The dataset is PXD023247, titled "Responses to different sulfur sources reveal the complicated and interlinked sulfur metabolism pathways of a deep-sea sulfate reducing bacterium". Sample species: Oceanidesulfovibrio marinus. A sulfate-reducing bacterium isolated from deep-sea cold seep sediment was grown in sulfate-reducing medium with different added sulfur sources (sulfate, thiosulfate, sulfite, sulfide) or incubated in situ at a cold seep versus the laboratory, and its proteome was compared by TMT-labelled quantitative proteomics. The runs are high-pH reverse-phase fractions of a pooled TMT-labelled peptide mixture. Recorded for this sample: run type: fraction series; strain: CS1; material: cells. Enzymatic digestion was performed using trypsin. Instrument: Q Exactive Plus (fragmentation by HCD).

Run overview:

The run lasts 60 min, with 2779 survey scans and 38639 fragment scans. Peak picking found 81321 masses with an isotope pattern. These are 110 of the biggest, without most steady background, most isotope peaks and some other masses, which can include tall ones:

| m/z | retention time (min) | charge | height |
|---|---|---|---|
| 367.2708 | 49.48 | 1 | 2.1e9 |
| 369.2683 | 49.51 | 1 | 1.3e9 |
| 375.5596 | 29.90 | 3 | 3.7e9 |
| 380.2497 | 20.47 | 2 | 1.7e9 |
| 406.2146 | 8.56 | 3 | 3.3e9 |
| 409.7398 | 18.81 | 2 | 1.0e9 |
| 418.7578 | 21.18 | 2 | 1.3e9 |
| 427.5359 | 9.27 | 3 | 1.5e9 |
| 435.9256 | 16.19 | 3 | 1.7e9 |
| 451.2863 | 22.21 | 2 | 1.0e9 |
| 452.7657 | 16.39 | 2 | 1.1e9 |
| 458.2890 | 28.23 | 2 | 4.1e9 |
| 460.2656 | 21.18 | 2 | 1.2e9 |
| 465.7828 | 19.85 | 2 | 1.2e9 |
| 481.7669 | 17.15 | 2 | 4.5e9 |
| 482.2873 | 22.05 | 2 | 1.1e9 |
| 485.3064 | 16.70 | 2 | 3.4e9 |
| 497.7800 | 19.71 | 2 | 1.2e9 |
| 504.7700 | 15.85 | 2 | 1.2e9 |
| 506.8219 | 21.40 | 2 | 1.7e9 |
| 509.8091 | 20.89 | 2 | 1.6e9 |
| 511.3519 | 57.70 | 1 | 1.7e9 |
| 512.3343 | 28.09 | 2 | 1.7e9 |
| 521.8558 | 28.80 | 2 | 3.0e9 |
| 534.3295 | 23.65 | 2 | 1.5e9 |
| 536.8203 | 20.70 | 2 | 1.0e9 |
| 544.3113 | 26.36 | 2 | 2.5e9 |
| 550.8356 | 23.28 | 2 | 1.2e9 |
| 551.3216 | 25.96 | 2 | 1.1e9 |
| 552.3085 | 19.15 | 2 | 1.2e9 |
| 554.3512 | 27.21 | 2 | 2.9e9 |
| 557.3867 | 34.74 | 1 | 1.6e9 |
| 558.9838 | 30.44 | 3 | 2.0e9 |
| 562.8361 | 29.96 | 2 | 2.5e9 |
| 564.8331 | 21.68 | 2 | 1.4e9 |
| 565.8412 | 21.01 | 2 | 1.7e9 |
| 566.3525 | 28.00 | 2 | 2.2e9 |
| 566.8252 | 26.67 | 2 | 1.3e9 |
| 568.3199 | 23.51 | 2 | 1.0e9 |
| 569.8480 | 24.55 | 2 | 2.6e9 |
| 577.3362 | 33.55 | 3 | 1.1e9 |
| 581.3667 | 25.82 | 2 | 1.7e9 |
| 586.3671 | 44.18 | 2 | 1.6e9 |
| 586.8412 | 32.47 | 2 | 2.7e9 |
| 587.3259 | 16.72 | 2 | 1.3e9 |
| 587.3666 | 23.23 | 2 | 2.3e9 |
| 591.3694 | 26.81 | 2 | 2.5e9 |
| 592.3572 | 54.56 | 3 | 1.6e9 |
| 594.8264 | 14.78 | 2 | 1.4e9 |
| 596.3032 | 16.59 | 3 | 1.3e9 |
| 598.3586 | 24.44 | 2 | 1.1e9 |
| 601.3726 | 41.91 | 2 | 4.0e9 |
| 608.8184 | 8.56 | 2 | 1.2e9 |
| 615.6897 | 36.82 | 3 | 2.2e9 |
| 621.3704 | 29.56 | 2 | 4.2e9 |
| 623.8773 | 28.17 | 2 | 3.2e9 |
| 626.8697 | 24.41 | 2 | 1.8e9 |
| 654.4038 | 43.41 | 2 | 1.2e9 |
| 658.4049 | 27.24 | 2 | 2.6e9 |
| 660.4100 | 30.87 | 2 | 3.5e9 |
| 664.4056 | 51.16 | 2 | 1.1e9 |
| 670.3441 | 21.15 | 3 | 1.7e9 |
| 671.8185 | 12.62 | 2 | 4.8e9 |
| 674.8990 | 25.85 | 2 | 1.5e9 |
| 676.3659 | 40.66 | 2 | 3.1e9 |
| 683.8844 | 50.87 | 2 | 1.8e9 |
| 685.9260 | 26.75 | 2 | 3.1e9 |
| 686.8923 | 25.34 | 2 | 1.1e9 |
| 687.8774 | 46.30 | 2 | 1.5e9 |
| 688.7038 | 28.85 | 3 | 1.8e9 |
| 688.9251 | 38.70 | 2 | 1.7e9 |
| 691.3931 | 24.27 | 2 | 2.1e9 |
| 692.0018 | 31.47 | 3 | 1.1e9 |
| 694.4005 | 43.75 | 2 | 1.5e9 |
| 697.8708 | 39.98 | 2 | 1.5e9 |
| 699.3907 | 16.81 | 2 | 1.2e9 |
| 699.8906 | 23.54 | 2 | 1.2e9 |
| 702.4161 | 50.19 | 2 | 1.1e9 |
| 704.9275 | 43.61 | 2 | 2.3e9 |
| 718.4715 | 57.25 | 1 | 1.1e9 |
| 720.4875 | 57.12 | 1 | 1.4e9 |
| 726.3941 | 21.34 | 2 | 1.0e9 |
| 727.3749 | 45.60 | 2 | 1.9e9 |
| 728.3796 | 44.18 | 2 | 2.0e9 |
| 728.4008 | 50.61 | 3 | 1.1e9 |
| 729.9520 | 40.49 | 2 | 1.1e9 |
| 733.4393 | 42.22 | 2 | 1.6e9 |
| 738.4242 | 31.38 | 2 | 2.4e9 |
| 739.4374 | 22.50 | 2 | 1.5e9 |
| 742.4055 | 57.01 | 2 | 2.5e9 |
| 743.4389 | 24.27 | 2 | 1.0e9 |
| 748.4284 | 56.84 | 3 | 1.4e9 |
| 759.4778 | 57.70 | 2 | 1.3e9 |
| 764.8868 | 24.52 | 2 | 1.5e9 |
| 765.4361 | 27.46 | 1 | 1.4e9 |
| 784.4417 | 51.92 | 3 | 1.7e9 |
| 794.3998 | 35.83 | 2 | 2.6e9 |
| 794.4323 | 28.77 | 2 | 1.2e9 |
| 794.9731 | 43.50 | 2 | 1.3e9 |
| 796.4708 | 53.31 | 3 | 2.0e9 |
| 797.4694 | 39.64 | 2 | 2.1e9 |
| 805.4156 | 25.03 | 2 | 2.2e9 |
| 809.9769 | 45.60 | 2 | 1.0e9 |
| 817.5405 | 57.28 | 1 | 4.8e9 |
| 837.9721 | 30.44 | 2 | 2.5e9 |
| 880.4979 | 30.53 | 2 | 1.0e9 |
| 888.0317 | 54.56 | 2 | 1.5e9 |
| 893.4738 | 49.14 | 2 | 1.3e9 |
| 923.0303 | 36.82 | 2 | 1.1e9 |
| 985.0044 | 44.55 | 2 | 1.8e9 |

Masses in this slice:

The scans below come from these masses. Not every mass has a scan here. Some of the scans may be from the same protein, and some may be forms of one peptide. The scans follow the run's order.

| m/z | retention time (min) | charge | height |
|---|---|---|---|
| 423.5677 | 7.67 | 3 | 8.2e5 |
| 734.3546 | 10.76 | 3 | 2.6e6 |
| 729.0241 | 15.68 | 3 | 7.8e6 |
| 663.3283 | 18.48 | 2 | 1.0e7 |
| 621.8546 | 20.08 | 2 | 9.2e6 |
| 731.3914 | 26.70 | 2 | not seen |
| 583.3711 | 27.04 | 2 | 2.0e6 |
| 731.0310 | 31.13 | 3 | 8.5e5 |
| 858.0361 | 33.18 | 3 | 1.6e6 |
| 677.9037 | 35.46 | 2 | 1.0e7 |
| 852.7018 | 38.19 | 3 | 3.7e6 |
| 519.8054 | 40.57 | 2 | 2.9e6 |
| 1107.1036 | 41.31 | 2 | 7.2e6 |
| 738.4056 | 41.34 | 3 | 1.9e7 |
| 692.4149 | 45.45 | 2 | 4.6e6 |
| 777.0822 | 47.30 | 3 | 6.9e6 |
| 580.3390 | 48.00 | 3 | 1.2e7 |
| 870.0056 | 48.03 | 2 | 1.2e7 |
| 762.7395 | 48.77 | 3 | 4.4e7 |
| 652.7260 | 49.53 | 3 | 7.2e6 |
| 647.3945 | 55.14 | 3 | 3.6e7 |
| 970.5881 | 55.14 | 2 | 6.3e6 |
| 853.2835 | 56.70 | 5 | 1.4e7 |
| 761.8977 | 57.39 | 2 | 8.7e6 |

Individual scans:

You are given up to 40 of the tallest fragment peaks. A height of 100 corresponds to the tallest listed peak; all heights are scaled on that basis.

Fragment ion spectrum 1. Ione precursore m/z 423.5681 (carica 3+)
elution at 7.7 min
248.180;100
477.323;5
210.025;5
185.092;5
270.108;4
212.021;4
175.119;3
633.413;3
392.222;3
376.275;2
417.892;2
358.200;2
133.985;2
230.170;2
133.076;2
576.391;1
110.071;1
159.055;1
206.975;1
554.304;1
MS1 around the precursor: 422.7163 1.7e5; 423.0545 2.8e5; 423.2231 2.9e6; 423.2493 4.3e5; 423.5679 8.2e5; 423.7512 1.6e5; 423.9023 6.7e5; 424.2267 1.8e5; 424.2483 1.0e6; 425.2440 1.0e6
First choice: (+229.16)-VDRDHIER
Estimated probability: 90%
Competing matches: -
Fragment assignments: imm. H at 110.07 | y1 at 175.12 | tag ion at 230.17 | b4 2+ at 358.20 | parent-NH3 3+ at 417.89 | y4 at 554.30

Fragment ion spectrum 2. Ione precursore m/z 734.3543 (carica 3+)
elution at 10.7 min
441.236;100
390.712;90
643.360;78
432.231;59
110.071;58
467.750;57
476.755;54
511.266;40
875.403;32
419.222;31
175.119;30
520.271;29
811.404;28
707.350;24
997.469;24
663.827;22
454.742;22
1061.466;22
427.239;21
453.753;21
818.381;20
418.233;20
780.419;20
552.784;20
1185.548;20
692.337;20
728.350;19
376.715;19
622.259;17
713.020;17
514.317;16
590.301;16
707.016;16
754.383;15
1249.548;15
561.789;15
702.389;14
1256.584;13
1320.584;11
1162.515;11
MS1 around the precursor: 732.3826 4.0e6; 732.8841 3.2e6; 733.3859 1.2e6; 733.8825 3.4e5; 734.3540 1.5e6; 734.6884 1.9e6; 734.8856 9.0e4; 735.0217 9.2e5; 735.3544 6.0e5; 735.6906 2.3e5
First choice: (+229.16)-GQVEHTASTGEGPVNAM(+15.99)DR
Estimated probability: 99%
Competing matches: -
Fragment assignments: imm. H at 110.07 | y1 at 175.12 | b5 2+ at 390.71 | b6-H2O 2+ at 432.23 | b6 2+ at 441.24 | b7-H2O 2+ at 467.75 | b7 2+ at 476.76 | b8-H2O 2+ at 511.27 | b3 at 514.32 | b8 2+ at 520.27 | b9-H2O 2+ at 561.79 | b10-H2O 2+ at 590.30 | y5 at 622.26 | b4 at 643.36 | b11 2+ at 663.83 | b12 2+ at 692.34 | parent-CH4SO 3+ at 713.02 | parent-H2O 3+ at 728.35 | y7-CH4SO at 754.38 | b5 at 780.42 | y8-CH4SO at 811.40 | y7 at 818.38 | y8 at 875.40 | y10-CH4SO at 997.47 | y10 at 1061.47 | y11 at 1162.52 | y12-CH4SO at 1185.55 | y12 at 1249.55 | y13-CH4SO at 1256.58 | y13 at 1320.58

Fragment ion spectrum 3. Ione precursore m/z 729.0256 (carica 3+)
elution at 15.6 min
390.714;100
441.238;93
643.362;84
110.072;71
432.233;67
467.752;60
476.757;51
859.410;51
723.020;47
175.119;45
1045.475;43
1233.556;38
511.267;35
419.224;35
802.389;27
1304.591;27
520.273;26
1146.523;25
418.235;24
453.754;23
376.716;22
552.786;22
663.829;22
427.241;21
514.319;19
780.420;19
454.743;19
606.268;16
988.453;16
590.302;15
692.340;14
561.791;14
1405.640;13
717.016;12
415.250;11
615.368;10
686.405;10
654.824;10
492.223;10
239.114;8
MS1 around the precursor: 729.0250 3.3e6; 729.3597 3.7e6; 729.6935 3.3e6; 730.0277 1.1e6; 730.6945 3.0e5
Relative to scan 2, the neutral mass is about 15.99 Da lighter. The peaks in common include that scan's b5, b5 2+, b6 2+, b7 2+, b8 2+, b11 2+, b12 2+ and y1. Moved by the same mass: that scan's y5 to 606.27, y7 to 802.39, y8 to 859.41, y10 to 1045.48, y11 to 1146.52.
First choice: (+229.16)-GQVEHTASTGEGPVNAMDR
Estimated probability: 99%
Competing matches: -
Fragment assignments: imm. H at 110.07 | y1 at 175.12 | int(HT) at 239.11 | b5 2+ at 390.71 | b2 at 415.25 | b6-H2O 2+ at 432.23 | b6 2+ at 441.24 | b7-H2O 2+ at 467.75 | b7 2+ at 476.76 | y4 at 492.22 | b8-H2O 2+ at 511.27 | b3 at 514.32 | b8 2+ at 520.27 | b9-H2O 2+ at 561.79 | b10-H2O 2+ at 590.30 | y5 at 606.27 | a4 at 615.37 | b4 at 643.36 | b11-H2O 2+ at 654.82 | b11 2+ at 663.83 | b12 2+ at 692.34 | parent-H2O 3+ at 723.02 | b5 at 780.42 | y7 at 802.39 | y8 at 859.41 | y9 at 988.45 | y10 at 1045.48 | y11 at 1146.52 | y12 at 1233.56 | y13 at 1304.59 | y14 at 1405.64

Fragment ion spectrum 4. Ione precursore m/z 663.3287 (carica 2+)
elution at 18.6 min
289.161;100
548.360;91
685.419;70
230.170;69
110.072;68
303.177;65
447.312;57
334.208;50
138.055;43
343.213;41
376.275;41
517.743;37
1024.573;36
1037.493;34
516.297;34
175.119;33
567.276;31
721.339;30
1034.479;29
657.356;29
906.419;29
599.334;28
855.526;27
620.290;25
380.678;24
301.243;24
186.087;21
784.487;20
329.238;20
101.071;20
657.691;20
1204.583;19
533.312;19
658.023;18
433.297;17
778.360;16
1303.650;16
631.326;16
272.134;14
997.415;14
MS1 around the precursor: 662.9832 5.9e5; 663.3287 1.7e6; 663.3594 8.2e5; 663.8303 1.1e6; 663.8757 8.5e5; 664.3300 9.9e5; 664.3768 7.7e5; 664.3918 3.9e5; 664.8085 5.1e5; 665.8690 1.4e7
First choice: (+229.16)-VAGC(+57.02)SFADNR
Estimated probability: 90%
Competing matches: -
Fragment assignments: y1 at 175.12 | tag ion at 230.17 | y2-NH3 at 272.13 | y2 at 289.16 | a1 at 301.24 | b1 at 329.24 | y9 at 997.42 | b8 at 1037.49

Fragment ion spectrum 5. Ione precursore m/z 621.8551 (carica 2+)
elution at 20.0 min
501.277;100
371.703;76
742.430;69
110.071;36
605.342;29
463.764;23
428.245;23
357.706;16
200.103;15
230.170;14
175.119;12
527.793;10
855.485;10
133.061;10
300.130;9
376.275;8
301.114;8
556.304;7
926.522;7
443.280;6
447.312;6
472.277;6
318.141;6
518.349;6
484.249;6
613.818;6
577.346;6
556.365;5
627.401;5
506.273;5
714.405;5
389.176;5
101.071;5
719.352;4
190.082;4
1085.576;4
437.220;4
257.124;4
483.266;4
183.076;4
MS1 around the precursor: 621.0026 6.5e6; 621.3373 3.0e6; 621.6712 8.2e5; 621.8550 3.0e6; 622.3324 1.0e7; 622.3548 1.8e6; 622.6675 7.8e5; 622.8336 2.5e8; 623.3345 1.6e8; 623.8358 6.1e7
First choice: (+229.16)-GGVLADPTQR
Estimated probability: 99%
Competing matches: -
Fragment assignments: imm. Q at 101.07 | y1 at 175.12 | tag ion at 230.17 | b3 at 443.28 | y4-H2O at 483.27 | y4-NH3 at 484.25 | y4 at 501.28 | b4 at 556.37 | b5 at 627.40 | b6 at 742.43

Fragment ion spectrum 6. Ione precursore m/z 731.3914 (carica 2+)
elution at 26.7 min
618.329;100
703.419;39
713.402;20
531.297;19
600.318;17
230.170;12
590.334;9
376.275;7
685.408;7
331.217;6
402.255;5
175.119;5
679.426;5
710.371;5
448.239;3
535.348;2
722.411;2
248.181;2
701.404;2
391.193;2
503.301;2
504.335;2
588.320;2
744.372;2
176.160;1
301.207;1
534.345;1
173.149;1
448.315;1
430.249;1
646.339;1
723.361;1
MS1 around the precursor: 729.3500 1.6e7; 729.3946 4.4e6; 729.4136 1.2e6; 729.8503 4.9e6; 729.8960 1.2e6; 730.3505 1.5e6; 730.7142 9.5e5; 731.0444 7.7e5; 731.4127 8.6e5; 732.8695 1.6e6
First choice: (+229.16)-AEVTLGGVDTDR
Estimated probability: 90%
Competing matches: -
Fragment assignments: y1 at 175.12 | tag ion at 230.17 | b1 at 301.21 | y3 at 391.19 | a2 at 402.26 | b2 at 430.25

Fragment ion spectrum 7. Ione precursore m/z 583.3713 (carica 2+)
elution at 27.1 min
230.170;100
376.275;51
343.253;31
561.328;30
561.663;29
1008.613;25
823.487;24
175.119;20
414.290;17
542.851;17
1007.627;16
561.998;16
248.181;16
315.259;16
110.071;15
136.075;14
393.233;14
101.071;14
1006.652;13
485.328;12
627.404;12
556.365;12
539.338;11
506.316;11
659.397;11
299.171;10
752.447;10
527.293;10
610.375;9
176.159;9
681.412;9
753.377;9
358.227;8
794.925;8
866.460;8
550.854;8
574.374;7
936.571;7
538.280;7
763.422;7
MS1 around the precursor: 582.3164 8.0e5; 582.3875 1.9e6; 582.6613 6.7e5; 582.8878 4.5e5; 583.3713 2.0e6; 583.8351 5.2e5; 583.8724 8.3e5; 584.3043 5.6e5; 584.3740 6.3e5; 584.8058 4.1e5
First choice: (+229.16)-IAAAAYK(+229.16)
Estimated probability: 99%
Competing matches: -
Fragment assignments: imm. Y at 136.08 | tag ion at 230.17 | a1 at 315.26 | b1 at 343.25 | y1 at 376.28 | b2 at 414.29 | b3 at 485.33 | y2 at 539.34 | b4 at 556.37 | y3 at 610.38 | b5 at 627.40 | y4 at 681.41 | y5 at 752.45 | y6 at 823.49

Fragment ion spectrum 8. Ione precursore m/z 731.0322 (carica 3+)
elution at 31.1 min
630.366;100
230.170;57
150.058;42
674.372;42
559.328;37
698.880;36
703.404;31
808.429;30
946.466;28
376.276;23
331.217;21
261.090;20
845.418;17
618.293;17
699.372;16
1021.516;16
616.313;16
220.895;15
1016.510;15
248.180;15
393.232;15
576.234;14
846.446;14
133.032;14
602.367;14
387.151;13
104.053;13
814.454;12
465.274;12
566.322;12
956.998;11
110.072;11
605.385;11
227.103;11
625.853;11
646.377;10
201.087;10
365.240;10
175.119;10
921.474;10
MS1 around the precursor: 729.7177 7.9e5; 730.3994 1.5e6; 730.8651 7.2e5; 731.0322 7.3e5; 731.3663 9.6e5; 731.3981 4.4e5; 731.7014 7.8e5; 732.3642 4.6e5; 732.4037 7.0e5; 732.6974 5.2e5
First choice: (+229.16)-SIEAPSSDTQTIRPEAEM
Estimated probability: 99%
Competing matches: -
Fragment assignments: imm. M at 104.05 | y1 at 150.06 | int(EA) at 201.09 | int(PE) at 227.10 | tag ion at 230.17 | y2-H2O at 261.09 | int(PSSD) at 387.15 | b3 at 559.33 | y5 at 576.23 | b4 at 630.37 | b13 2+ at 808.43 | b6 at 814.45 | y7 at 845.42 | b15 2+ at 921.47 | y8 at 946.47 | b16 2+ at 957.00 | b8 at 1016.51 | b17 2+ at 1021.52

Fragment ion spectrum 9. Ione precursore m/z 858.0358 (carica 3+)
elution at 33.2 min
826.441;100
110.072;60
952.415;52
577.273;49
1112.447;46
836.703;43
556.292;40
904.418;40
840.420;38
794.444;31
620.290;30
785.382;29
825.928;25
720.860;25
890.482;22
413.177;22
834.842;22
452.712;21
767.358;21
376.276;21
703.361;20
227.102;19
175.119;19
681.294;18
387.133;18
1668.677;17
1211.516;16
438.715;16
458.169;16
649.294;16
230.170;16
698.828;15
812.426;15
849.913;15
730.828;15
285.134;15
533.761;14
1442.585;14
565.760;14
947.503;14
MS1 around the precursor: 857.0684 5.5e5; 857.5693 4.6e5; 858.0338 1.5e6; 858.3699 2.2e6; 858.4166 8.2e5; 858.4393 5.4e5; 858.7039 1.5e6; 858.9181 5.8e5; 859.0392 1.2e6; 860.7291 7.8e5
First choice: (+229.16)-M(+15.99)QDFHPEC(+57.02)AVC(+57.02)PYDWSER
Estimated probability: 99%
Competing matches: -
Fragment assignments: imm. H at 110.07 | y1 at 175.12 | int(PE) at 227.10 | tag ion at 230.17 | int(FH) at 285.13 | int(PEC(+57.02)) at 387.13 | b5 2+ at 452.71 | int(PEC(+57.02)A) at 458.17 | b3-CH4SO at 556.29 | b7 2+ at 565.76 | y4 at 577.27 | b3 at 620.29 | b9 2+ at 681.29 | b4-CH4SO at 703.36 | b10 2+ at 730.83 | b4 at 767.36 | y13 2+ at 834.84 | parent-CH4SO 3+ at 836.70 | b5-CH4SO at 840.42 | b5 at 904.42 | y7 at 952.42 | y8 at 1112.45 | y9 at 1211.52 | y11 at 1442.59 | y13 at 1668.68

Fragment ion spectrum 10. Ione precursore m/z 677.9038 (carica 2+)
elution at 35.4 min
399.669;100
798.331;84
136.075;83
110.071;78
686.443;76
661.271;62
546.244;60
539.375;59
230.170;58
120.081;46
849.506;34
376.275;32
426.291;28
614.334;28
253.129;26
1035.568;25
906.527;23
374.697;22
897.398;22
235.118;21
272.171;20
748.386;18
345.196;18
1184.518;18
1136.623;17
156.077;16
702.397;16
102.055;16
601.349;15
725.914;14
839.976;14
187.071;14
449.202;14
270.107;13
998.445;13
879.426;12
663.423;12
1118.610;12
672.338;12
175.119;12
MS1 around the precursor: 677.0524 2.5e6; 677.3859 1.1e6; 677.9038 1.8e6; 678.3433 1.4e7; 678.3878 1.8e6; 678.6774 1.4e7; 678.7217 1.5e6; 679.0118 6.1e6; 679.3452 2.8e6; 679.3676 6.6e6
First choice: (+229.16)-DYALSSLK(+229.16)
Estimated probability: 90%
Competing matches: -
Fragment assignments: imm. Y at 136.08 | tag ion at 230.17 | b1 at 345.20 | y1 at 376.28 | y4 at 663.42

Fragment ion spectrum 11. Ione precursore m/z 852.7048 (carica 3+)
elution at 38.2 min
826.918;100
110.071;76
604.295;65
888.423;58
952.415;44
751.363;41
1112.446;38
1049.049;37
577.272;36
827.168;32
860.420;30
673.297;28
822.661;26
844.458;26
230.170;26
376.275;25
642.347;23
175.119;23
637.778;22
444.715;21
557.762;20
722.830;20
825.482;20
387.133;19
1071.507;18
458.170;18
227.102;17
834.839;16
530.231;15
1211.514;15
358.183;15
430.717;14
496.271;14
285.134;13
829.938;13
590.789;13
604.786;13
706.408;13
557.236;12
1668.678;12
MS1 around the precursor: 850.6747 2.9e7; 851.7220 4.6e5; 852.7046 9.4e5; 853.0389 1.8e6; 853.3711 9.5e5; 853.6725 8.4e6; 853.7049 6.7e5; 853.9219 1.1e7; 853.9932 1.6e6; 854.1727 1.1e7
Against scan 9, this peptide measures about 15.99 Da lighter. The peaks in common include scan 9's y1, y4, y7, y8, y9, y13 and y13 2+. Shifted by that mass, divided by the ion's charge: that scan's b3 to 604.30, b4 to 751.36, b5 to 888.42, b5 2+ to 444.72, b7 2+ to 557.76.
First choice: (+229.16)-MQDFHPEC(+57.02)AVC(+57.02)PYDWSER
Estimated probability: 99%
Competing matches: -
Fragment assignments: imm. H at 110.07 | y1 at 175.12 | int(PE) at 227.10 | tag ion at 230.17 | int(FH) at 285.13 | int(PEC(+57.02)) at 387.13 | b5 2+ at 444.72 | int(PEC(+57.02)A) at 458.17 | int(PEC(+57.02)AV) at 557.24 | b7 2+ at 557.76 | y4 at 577.27 | b3 at 604.30 | b8 2+ at 637.78 | b9 2+ at 673.30 | b10 2+ at 722.83 | b4 at 751.36 | y13 2+ at 834.84 | b5 at 888.42 | y7 at 952.42 | y8 at 1112.45 | y9 at 1211.51 | y13 at 1668.68

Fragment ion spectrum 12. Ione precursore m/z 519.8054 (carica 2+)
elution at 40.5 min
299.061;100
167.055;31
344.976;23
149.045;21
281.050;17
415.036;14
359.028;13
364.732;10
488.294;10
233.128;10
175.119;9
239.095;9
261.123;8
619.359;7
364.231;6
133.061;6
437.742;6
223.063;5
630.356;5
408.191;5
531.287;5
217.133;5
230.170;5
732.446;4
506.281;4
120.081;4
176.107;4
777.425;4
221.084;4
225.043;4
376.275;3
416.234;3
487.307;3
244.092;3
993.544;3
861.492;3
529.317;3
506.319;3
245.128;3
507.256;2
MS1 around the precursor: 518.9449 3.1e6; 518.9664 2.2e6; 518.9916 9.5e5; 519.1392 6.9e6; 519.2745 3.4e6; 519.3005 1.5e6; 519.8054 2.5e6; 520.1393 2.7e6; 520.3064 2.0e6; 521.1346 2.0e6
First choice: unassigned

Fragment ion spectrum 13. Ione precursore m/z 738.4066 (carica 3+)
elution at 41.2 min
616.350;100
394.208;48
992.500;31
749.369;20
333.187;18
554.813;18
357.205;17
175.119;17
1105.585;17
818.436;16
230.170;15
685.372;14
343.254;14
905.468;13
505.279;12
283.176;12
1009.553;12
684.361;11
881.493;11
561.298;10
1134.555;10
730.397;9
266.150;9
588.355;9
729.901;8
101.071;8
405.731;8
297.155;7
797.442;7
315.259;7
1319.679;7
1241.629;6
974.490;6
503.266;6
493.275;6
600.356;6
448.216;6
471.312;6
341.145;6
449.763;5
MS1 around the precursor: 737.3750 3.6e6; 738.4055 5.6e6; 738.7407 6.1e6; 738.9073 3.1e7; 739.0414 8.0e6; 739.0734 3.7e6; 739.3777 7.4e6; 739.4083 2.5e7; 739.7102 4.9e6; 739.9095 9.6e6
First choice: (+229.16)-ESGLPPAQVISSGTVLDSAR
Estimated probability: 99%
Competing matches: -
Fragment assignments: imm. Q at 101.07 | y1 at 175.12 | tag ion at 230.17 | int(PPA) at 266.15 | int(PAQ) at 297.16 | y3 at 333.19 | int(PPAQ) at 394.21 | y4 at 448.22 | int(PPAQV) at 493.28 | b3 at 503.27 | y5 at 561.30 | a4 at 588.36 | b4 at 616.35 | y8 at 818.44 | b7 at 881.49 | y9 at 905.47 | y10-H2O at 974.49 | y10 at 992.50 | b8 at 1009.55 | y11 at 1105.59

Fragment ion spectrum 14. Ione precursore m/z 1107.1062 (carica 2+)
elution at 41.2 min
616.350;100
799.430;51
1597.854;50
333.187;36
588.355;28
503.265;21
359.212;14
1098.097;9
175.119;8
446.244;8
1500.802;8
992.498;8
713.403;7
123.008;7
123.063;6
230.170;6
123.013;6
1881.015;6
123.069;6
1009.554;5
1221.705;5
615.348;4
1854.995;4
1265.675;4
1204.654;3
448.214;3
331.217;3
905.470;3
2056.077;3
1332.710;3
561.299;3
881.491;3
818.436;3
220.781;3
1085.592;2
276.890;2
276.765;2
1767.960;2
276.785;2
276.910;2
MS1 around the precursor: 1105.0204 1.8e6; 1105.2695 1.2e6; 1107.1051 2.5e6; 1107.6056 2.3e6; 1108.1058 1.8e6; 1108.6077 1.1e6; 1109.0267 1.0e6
The same neutral mass as scan 13, in a different charge state and at about the same time. Shared peaks include that scan's b8, y1, y3, y4, y5, y8, y9 and y10.
First choice: (+229.16)-ESGLPPAQVISSGTVLDSAR
Estimated probability: 99%
Competing matches: -
Fragment assignments: y1 at 175.12 | tag ion at 230.17 | a1 at 331.22 | y3 at 333.19 | b1 at 359.21 | b2 at 446.24 | y4 at 448.21 | b3 at 503.27 | y5 at 561.30 | a4 at 588.36 | b4 at 616.35 | b5 at 713.40 | y16 2+ at 799.43 | y8 at 818.44 | b7 at 881.49 | y9 at 905.47 | y10 at 992.50 | b8 at 1009.55 | parent-H2O 2+ at 1098.10 | y12 at 1204.65 | b10 at 1221.71 | y13 at 1332.71 | y15 at 1500.80 | y16 at 1597.85 | y18 at 1767.96 | y19 at 1855.00 | b17 at 1881.02

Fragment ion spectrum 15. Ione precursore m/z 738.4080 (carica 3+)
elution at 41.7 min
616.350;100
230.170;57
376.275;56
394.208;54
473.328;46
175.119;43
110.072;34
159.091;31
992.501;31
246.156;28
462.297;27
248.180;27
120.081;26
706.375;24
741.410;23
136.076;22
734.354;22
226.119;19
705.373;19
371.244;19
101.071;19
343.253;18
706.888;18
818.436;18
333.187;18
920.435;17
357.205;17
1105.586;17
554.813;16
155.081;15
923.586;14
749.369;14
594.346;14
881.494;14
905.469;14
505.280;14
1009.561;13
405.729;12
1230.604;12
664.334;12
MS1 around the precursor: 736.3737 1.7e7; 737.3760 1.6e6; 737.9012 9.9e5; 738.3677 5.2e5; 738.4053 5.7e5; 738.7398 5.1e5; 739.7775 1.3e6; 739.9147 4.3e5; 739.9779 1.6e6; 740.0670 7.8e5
Same precursor as scan 13. Recurring here: that scan's b7, b8, y1, y3, y8, y9, y10 and y11.
First choice: (+229.16)-ESGLPPAQVISSGTVLDSAR
Estimated probability: 99%
Competing matches: -
Fragment assignments: imm. Q at 101.07 | y1 at 175.12 | tag ion at 230.17 | y2 at 246.16 | y3 at 333.19 | int(PPAQ) at 394.21 | b4 at 616.35 | y8 at 818.44 | b7 at 881.49 | y9 at 905.47 | y10 at 992.50 | b8 at 1009.56 | y11 at 1105.59

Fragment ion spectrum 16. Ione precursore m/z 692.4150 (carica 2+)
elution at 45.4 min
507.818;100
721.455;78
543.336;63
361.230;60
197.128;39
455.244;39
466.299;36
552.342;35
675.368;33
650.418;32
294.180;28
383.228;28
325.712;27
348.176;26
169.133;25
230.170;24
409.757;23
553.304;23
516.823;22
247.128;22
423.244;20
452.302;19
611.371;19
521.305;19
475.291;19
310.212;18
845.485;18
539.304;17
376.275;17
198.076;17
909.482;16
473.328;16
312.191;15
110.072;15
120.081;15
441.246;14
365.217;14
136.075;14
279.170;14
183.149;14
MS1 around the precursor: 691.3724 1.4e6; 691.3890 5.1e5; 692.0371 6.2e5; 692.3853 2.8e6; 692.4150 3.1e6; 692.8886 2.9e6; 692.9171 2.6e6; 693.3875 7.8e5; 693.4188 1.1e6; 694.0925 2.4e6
First choice: (+229.16)-LLGHAPLTAVY
Estimated probability: 95%
Competing matches: -
Fragment assignments: imm. H at 110.07 | imm. Y at 136.08 | tag ion at 230.17 | int(PLT-H2O) at 294.18 | int(PLT) at 312.19 | b5 2+ at 361.23 | int(APLT) at 383.23 | b6 2+ at 409.76 | b7 2+ at 466.30 | b8-H2O 2+ at 507.82 | b8 2+ at 516.82 | b9-H2O 2+ at 543.34 | b9 2+ at 552.34 | b4 at 650.42 | b5 at 721.46

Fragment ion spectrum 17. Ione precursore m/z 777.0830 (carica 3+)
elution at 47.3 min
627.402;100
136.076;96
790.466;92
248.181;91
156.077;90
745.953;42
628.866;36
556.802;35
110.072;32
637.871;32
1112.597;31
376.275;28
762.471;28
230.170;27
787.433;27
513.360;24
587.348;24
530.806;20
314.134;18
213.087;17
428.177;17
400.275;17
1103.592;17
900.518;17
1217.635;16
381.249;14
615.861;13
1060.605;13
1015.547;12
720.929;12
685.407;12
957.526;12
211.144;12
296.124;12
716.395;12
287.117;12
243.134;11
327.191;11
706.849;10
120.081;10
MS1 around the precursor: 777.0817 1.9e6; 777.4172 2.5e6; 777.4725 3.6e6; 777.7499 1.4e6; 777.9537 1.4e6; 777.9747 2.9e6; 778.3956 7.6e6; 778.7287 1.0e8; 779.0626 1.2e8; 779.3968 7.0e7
First choice: no peptide assigned

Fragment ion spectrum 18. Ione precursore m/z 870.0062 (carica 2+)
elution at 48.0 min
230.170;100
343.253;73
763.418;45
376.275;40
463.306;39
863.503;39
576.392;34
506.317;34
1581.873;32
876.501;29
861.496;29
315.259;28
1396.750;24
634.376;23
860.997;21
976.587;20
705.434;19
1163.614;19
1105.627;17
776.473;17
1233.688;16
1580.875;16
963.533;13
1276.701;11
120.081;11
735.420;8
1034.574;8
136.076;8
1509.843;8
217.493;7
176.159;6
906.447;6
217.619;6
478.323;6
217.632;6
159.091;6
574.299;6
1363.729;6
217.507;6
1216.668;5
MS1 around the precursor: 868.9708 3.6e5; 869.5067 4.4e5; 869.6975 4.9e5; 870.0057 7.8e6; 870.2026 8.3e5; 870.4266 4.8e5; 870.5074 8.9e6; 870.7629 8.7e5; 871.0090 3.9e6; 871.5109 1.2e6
First choice: (+229.16)-LYQEISAELSK(+229.16)
Estimated probability: 99%
Competing matches: -
Fragment assignments: imm. Y at 136.08 | tag ion at 230.17 | a1 at 315.26 | b1 at 343.25 | y1 at 376.28 | y2 at 463.31 | a2 at 478.32 | b2 at 506.32 | y3 at 576.39 | b3 at 634.38 | y4 at 705.43 | a4 at 735.42 | b4 at 763.42 | y5 at 776.47 | parent-H2O 2+ at 861.00 | parent-NH3 2+ at 861.50 | y6 at 863.50 | b5 at 876.50 | b6 at 963.53 | y7 at 976.59 | b7 at 1034.57 | y8 at 1105.63 | b8 at 1163.61 | y9-NH3 at 1216.67 | y9 at 1233.69 | b9 at 1276.70 | b10 at 1363.73 | y10 at 1396.75

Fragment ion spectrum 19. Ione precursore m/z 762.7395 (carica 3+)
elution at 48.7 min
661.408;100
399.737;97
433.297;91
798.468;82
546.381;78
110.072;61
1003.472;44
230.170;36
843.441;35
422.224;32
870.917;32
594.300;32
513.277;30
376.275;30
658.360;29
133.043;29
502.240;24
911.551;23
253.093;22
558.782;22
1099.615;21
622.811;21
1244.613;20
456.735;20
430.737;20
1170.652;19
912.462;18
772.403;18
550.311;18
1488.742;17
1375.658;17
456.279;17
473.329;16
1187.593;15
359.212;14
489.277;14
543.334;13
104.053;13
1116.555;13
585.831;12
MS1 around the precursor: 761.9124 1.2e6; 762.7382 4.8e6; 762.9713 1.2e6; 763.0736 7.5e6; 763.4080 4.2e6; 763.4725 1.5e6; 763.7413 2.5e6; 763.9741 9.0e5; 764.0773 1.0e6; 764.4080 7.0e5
First choice: (+229.16)-ELADNAC(+57.02)IAGMLHDIGK(+229.16)
Estimated probability: 99%
Competing matches: -
Fragment assignments: imm. M at 104.05 | imm. H at 110.07 | imm. C(cam) at 133.04 | tag ion at 230.17 | int(HD) at 253.09 | b1 at 359.21 | y1 at 376.28 | y5 2+ at 399.74 | y2 at 433.30 | y6 2+ at 456.28 | b3 at 543.33 | y3 at 546.38 | y8 2+ at 550.31 | y9 2+ at 585.83 | b4 at 658.36 | y4 at 661.41 | b5 at 772.40 | y5 at 798.47 | b6 at 843.44 | b14 2+ at 870.92 | y6 at 911.55 | b7 at 1003.47 | y8 at 1099.62 | b8 at 1116.56 | y9 at 1170.65 | b9 at 1187.59 | b10 at 1244.61 | b11 at 1375.66 | b12 at 1488.74

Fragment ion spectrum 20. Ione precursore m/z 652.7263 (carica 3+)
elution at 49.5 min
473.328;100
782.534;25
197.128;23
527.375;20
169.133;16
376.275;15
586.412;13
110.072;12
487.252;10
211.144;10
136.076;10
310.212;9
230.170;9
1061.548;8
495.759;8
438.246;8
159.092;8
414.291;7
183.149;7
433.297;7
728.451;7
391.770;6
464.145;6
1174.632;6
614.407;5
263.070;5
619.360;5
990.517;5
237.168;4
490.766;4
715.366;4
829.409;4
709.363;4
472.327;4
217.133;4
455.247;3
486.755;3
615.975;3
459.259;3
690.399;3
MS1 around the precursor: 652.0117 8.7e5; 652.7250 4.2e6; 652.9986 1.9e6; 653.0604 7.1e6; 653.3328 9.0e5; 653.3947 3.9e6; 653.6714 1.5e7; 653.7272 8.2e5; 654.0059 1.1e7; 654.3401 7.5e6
First choice: (+229.16)-ALISNM(+15.99)DALPVLPK(+229.16)
Estimated probability: 99%
Competing matches: -
Fragment assignments: int(PV-CO) at 169.13 | int(LP-CO) at 183.15 | int(PV) at 197.13 | int(LP) at 211.14 | tag ion at 230.17 | y2 2+ at 237.17 | int(M(+15.99)D) at 263.07 | int(LPV) at 310.21 | y1 at 376.28 | y5 2+ at 391.77 | b2 at 414.29 | int(SNM(+15.99)D) at 464.15 | y2 at 473.33 | b3 at 527.38 | y3 at 586.41 | b4 at 614.41 | b5 at 728.45 | y5 at 782.53 | b7 at 990.52 | b8 at 1061.55 | b9 at 1174.63

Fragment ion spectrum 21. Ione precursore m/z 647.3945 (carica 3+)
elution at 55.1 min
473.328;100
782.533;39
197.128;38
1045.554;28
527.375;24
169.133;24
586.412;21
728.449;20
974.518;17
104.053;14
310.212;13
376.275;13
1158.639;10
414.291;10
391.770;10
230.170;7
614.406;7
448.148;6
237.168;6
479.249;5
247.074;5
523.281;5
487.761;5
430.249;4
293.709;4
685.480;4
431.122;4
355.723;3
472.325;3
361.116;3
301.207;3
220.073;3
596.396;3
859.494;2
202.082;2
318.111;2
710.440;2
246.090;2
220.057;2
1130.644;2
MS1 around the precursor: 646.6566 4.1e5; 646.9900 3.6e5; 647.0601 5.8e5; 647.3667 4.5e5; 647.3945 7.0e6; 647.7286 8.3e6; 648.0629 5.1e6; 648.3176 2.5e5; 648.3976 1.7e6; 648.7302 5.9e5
Against scan 20, the neutral mass is about 16.00 Da lighter. Shared peaks include that scan's b4, b5, y1, y2, y2 2+, y3, y5 and y5 2+. Shifted by that mass: that scan's b7 to 974.52, b8 to 1045.55, b9 to 1158.64.
First choice: (+229.16)-ALISNMDALPVLPK(+229.16)
Estimated probability: 99%
Competing matches: -
Fragment assignments: imm. M at 104.05 | int(PV-CO) at 169.13 | int(PV) at 197.13 | int(SN) at 202.08 | tag ion at 230.17 | y2 2+ at 237.17 | int(NM) at 246.09 | int(MD) at 247.07 | y3 2+ at 293.71 | b1 at 301.21 | int(LPV) at 310.21 | int(MDA) at 318.11 | int(NMD) at 361.12 | y1 at 376.28 | y5 2+ at 391.77 | b2 at 414.29 | int(SNMD) at 448.15 | y2 at 473.33 | b3 at 527.38 | y3 at 586.41 | b4-H2O at 596.40 | b4 at 614.41 | y4 at 685.48 | b5-H2O at 710.44 | b5 at 728.45 | y5 at 782.53 | b6 at 859.49 | b7 at 974.52 | b8 at 1045.55 | a9 at 1130.64 | b9 at 1158.64

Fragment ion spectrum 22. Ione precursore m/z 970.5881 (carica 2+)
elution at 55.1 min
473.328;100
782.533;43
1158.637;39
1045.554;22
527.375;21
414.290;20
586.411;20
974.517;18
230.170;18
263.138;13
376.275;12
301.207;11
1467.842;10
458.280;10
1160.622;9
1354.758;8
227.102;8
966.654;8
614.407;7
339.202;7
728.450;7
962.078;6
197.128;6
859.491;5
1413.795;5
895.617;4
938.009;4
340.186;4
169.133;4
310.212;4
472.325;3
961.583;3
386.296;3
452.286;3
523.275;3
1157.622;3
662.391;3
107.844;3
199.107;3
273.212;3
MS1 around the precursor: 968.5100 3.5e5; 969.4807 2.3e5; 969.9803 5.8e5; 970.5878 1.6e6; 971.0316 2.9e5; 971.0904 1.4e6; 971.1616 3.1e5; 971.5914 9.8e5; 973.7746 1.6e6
Same neutral mass as scan 21, at another charge and at about the same time. Shared peaks include that scan's b6, b7, b8, b9, y1, y2, y3 and y5.
First choice: (+229.16)-ALISNMDALPVLPK(+229.16)
Estimated probability: 99%
Competing matches: -
Fragment assignments: int(PV-CO) at 169.13 | int(PV) at 197.13 | tag ion at 230.17 | a1 at 273.21 | b1 at 301.21 | int(LPV) at 310.21 | y1 at 376.28 | a2 at 386.30 | b2 at 414.29 | y2 at 473.33 | b3 at 527.38 | y3 at 586.41 | b4 at 614.41 | b5 at 728.45 | y5 at 782.53 | b6 at 859.49 | y6 at 895.62 | parent-H2O 2+ at 961.58 | parent-NH3 2+ at 962.08 | y7 at 966.65 | b7 at 974.52 | b8 at 1045.55 | b9 at 1158.64 | b11 at 1354.76 | y11 at 1413.80 | b12 at 1467.84

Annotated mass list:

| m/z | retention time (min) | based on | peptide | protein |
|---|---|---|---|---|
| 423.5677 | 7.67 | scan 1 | (+229.16)-VDRDHIER | ldh |
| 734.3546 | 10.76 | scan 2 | (+229.16)-GQVEHTASTGEGPVNAM(+15.99)DR | Citramalate synthase (A0ABX6NJC9) |
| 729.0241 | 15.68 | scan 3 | (+229.16)-GQVEHTASTGEGPVNAMDR | Citramalate synthase (A0ABX6NJC9) |
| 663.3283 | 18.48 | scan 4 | (+229.16)-VAGC(+57.02)SFADNR | Adenylate cyclase class-I N-terminal domain-containing protein (A0ABX6NIJ5) |
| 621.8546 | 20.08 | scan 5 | (+229.16)-GGVLADPTQR | Adenylate cyclase class-I N-terminal domain-containing protein (A0ABX6NIJ5) |
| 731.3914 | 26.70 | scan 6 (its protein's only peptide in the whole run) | (+229.16)-AEVTLGGVDTDR | NAD(P)/FAD-dependent oxidoreductase (A0ABX6NGP9) (rests on one peptide) |
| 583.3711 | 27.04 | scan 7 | (+229.16)-IAAAAYK(+229.16) | Adenylate cyclase class-I N-terminal domain-containing protein (A0ABX6NIJ5) |
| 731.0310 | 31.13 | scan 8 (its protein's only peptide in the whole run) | (+229.16)-SIEAPSSDTQTIRPEAEM | Electron transfer flavoprotein subunit alpha (A0ABX6NFP0) (rests on one peptide) |
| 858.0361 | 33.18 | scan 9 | (+229.16)-M(+15.99)QDFHPEC(+57.02)AVC(+57.02)PYDWSER | DUF1847 domain-containing protein (A0A6P1ZKR5) |
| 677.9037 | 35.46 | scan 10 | (+229.16)-DYALSSLK(+229.16) | Citramalate synthase (A0ABX6NJC9) |
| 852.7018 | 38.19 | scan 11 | (+229.16)-MQDFHPEC(+57.02)AVC(+57.02)PYDWSER | DUF1847 domain-containing protein (A0A6P1ZKR5) |
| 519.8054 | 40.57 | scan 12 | unlabelled | - |
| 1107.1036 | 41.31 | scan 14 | (+229.16)-ESGLPPAQVISSGTVLDSAR | ldh |
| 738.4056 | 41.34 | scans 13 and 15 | (+229.16)-ESGLPPAQVISSGTVLDSAR | ldh |
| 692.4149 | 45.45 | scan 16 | (+229.16)-LLGHAPLTAVY | DUF1847 domain-containing protein (A0A6P1ZKR5) |
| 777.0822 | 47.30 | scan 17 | unlabelled | - |
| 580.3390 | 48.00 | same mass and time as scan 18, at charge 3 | (+229.16)-LYQEISAELSK(+229.16) | HDOD domain-containing protein (A0A6P1ZD48) |
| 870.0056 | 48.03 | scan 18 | (+229.16)-LYQEISAELSK(+229.16) | HDOD domain-containing protein (A0A6P1ZD48) |
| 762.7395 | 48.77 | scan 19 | (+229.16)-ELADNAC(+57.02)IAGMLHDIGK(+229.16) | HDOD domain-containing protein (A0A6P1ZD48) |
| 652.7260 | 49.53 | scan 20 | (+229.16)-ALISNM(+15.99)DALPVLPK(+229.16) | HDOD domain-containing protein (A0A6P1ZD48) |
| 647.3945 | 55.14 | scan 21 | (+229.16)-ALISNMDALPVLPK(+229.16) | HDOD domain-containing protein (A0A6P1ZD48) |
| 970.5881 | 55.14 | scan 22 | (+229.16)-ALISNMDALPVLPK(+229.16) | HDOD domain-containing protein (A0A6P1ZD48) |
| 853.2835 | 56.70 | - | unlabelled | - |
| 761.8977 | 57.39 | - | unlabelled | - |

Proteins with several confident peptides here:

- Scans 1, 13, 14 and 15: 2 peptides of L-lactate dehydrogenase (ldh, A0ABX6NJK7). These scans cover residues 136-155 and 211-218 of its 317 residues.
- Scans 2, 3 and 10: 2 peptides of Citramalate synthase (E8L03_14865, A0ABX6NJC9). These scans cover residues 156-163 and 427-445 of its 536 residues.
- Scans 4, 5 and 7: 3 peptides of Adenylate cyclase class-I N-terminal domain-containing protein (E8L03_13445, A0ABX6NIJ5). These scans cover residues 166-175, 438-444 and 588-597 of its 1300 residues.
- Scans 9, 11 and 16: 2 peptides of DUF1847 domain-containing protein (DQK91_04405, A0A6P1ZKR5). These scans cover residues 1-18 and 206-216 of its 230 residues.
- Scans 18, 19, 20, 21 and 22: 3 peptides of HDOD domain-containing protein (DQK91_15395, A0A6P1ZD48). These scans cover residues 133-157 and 258-274 of its 411 residues.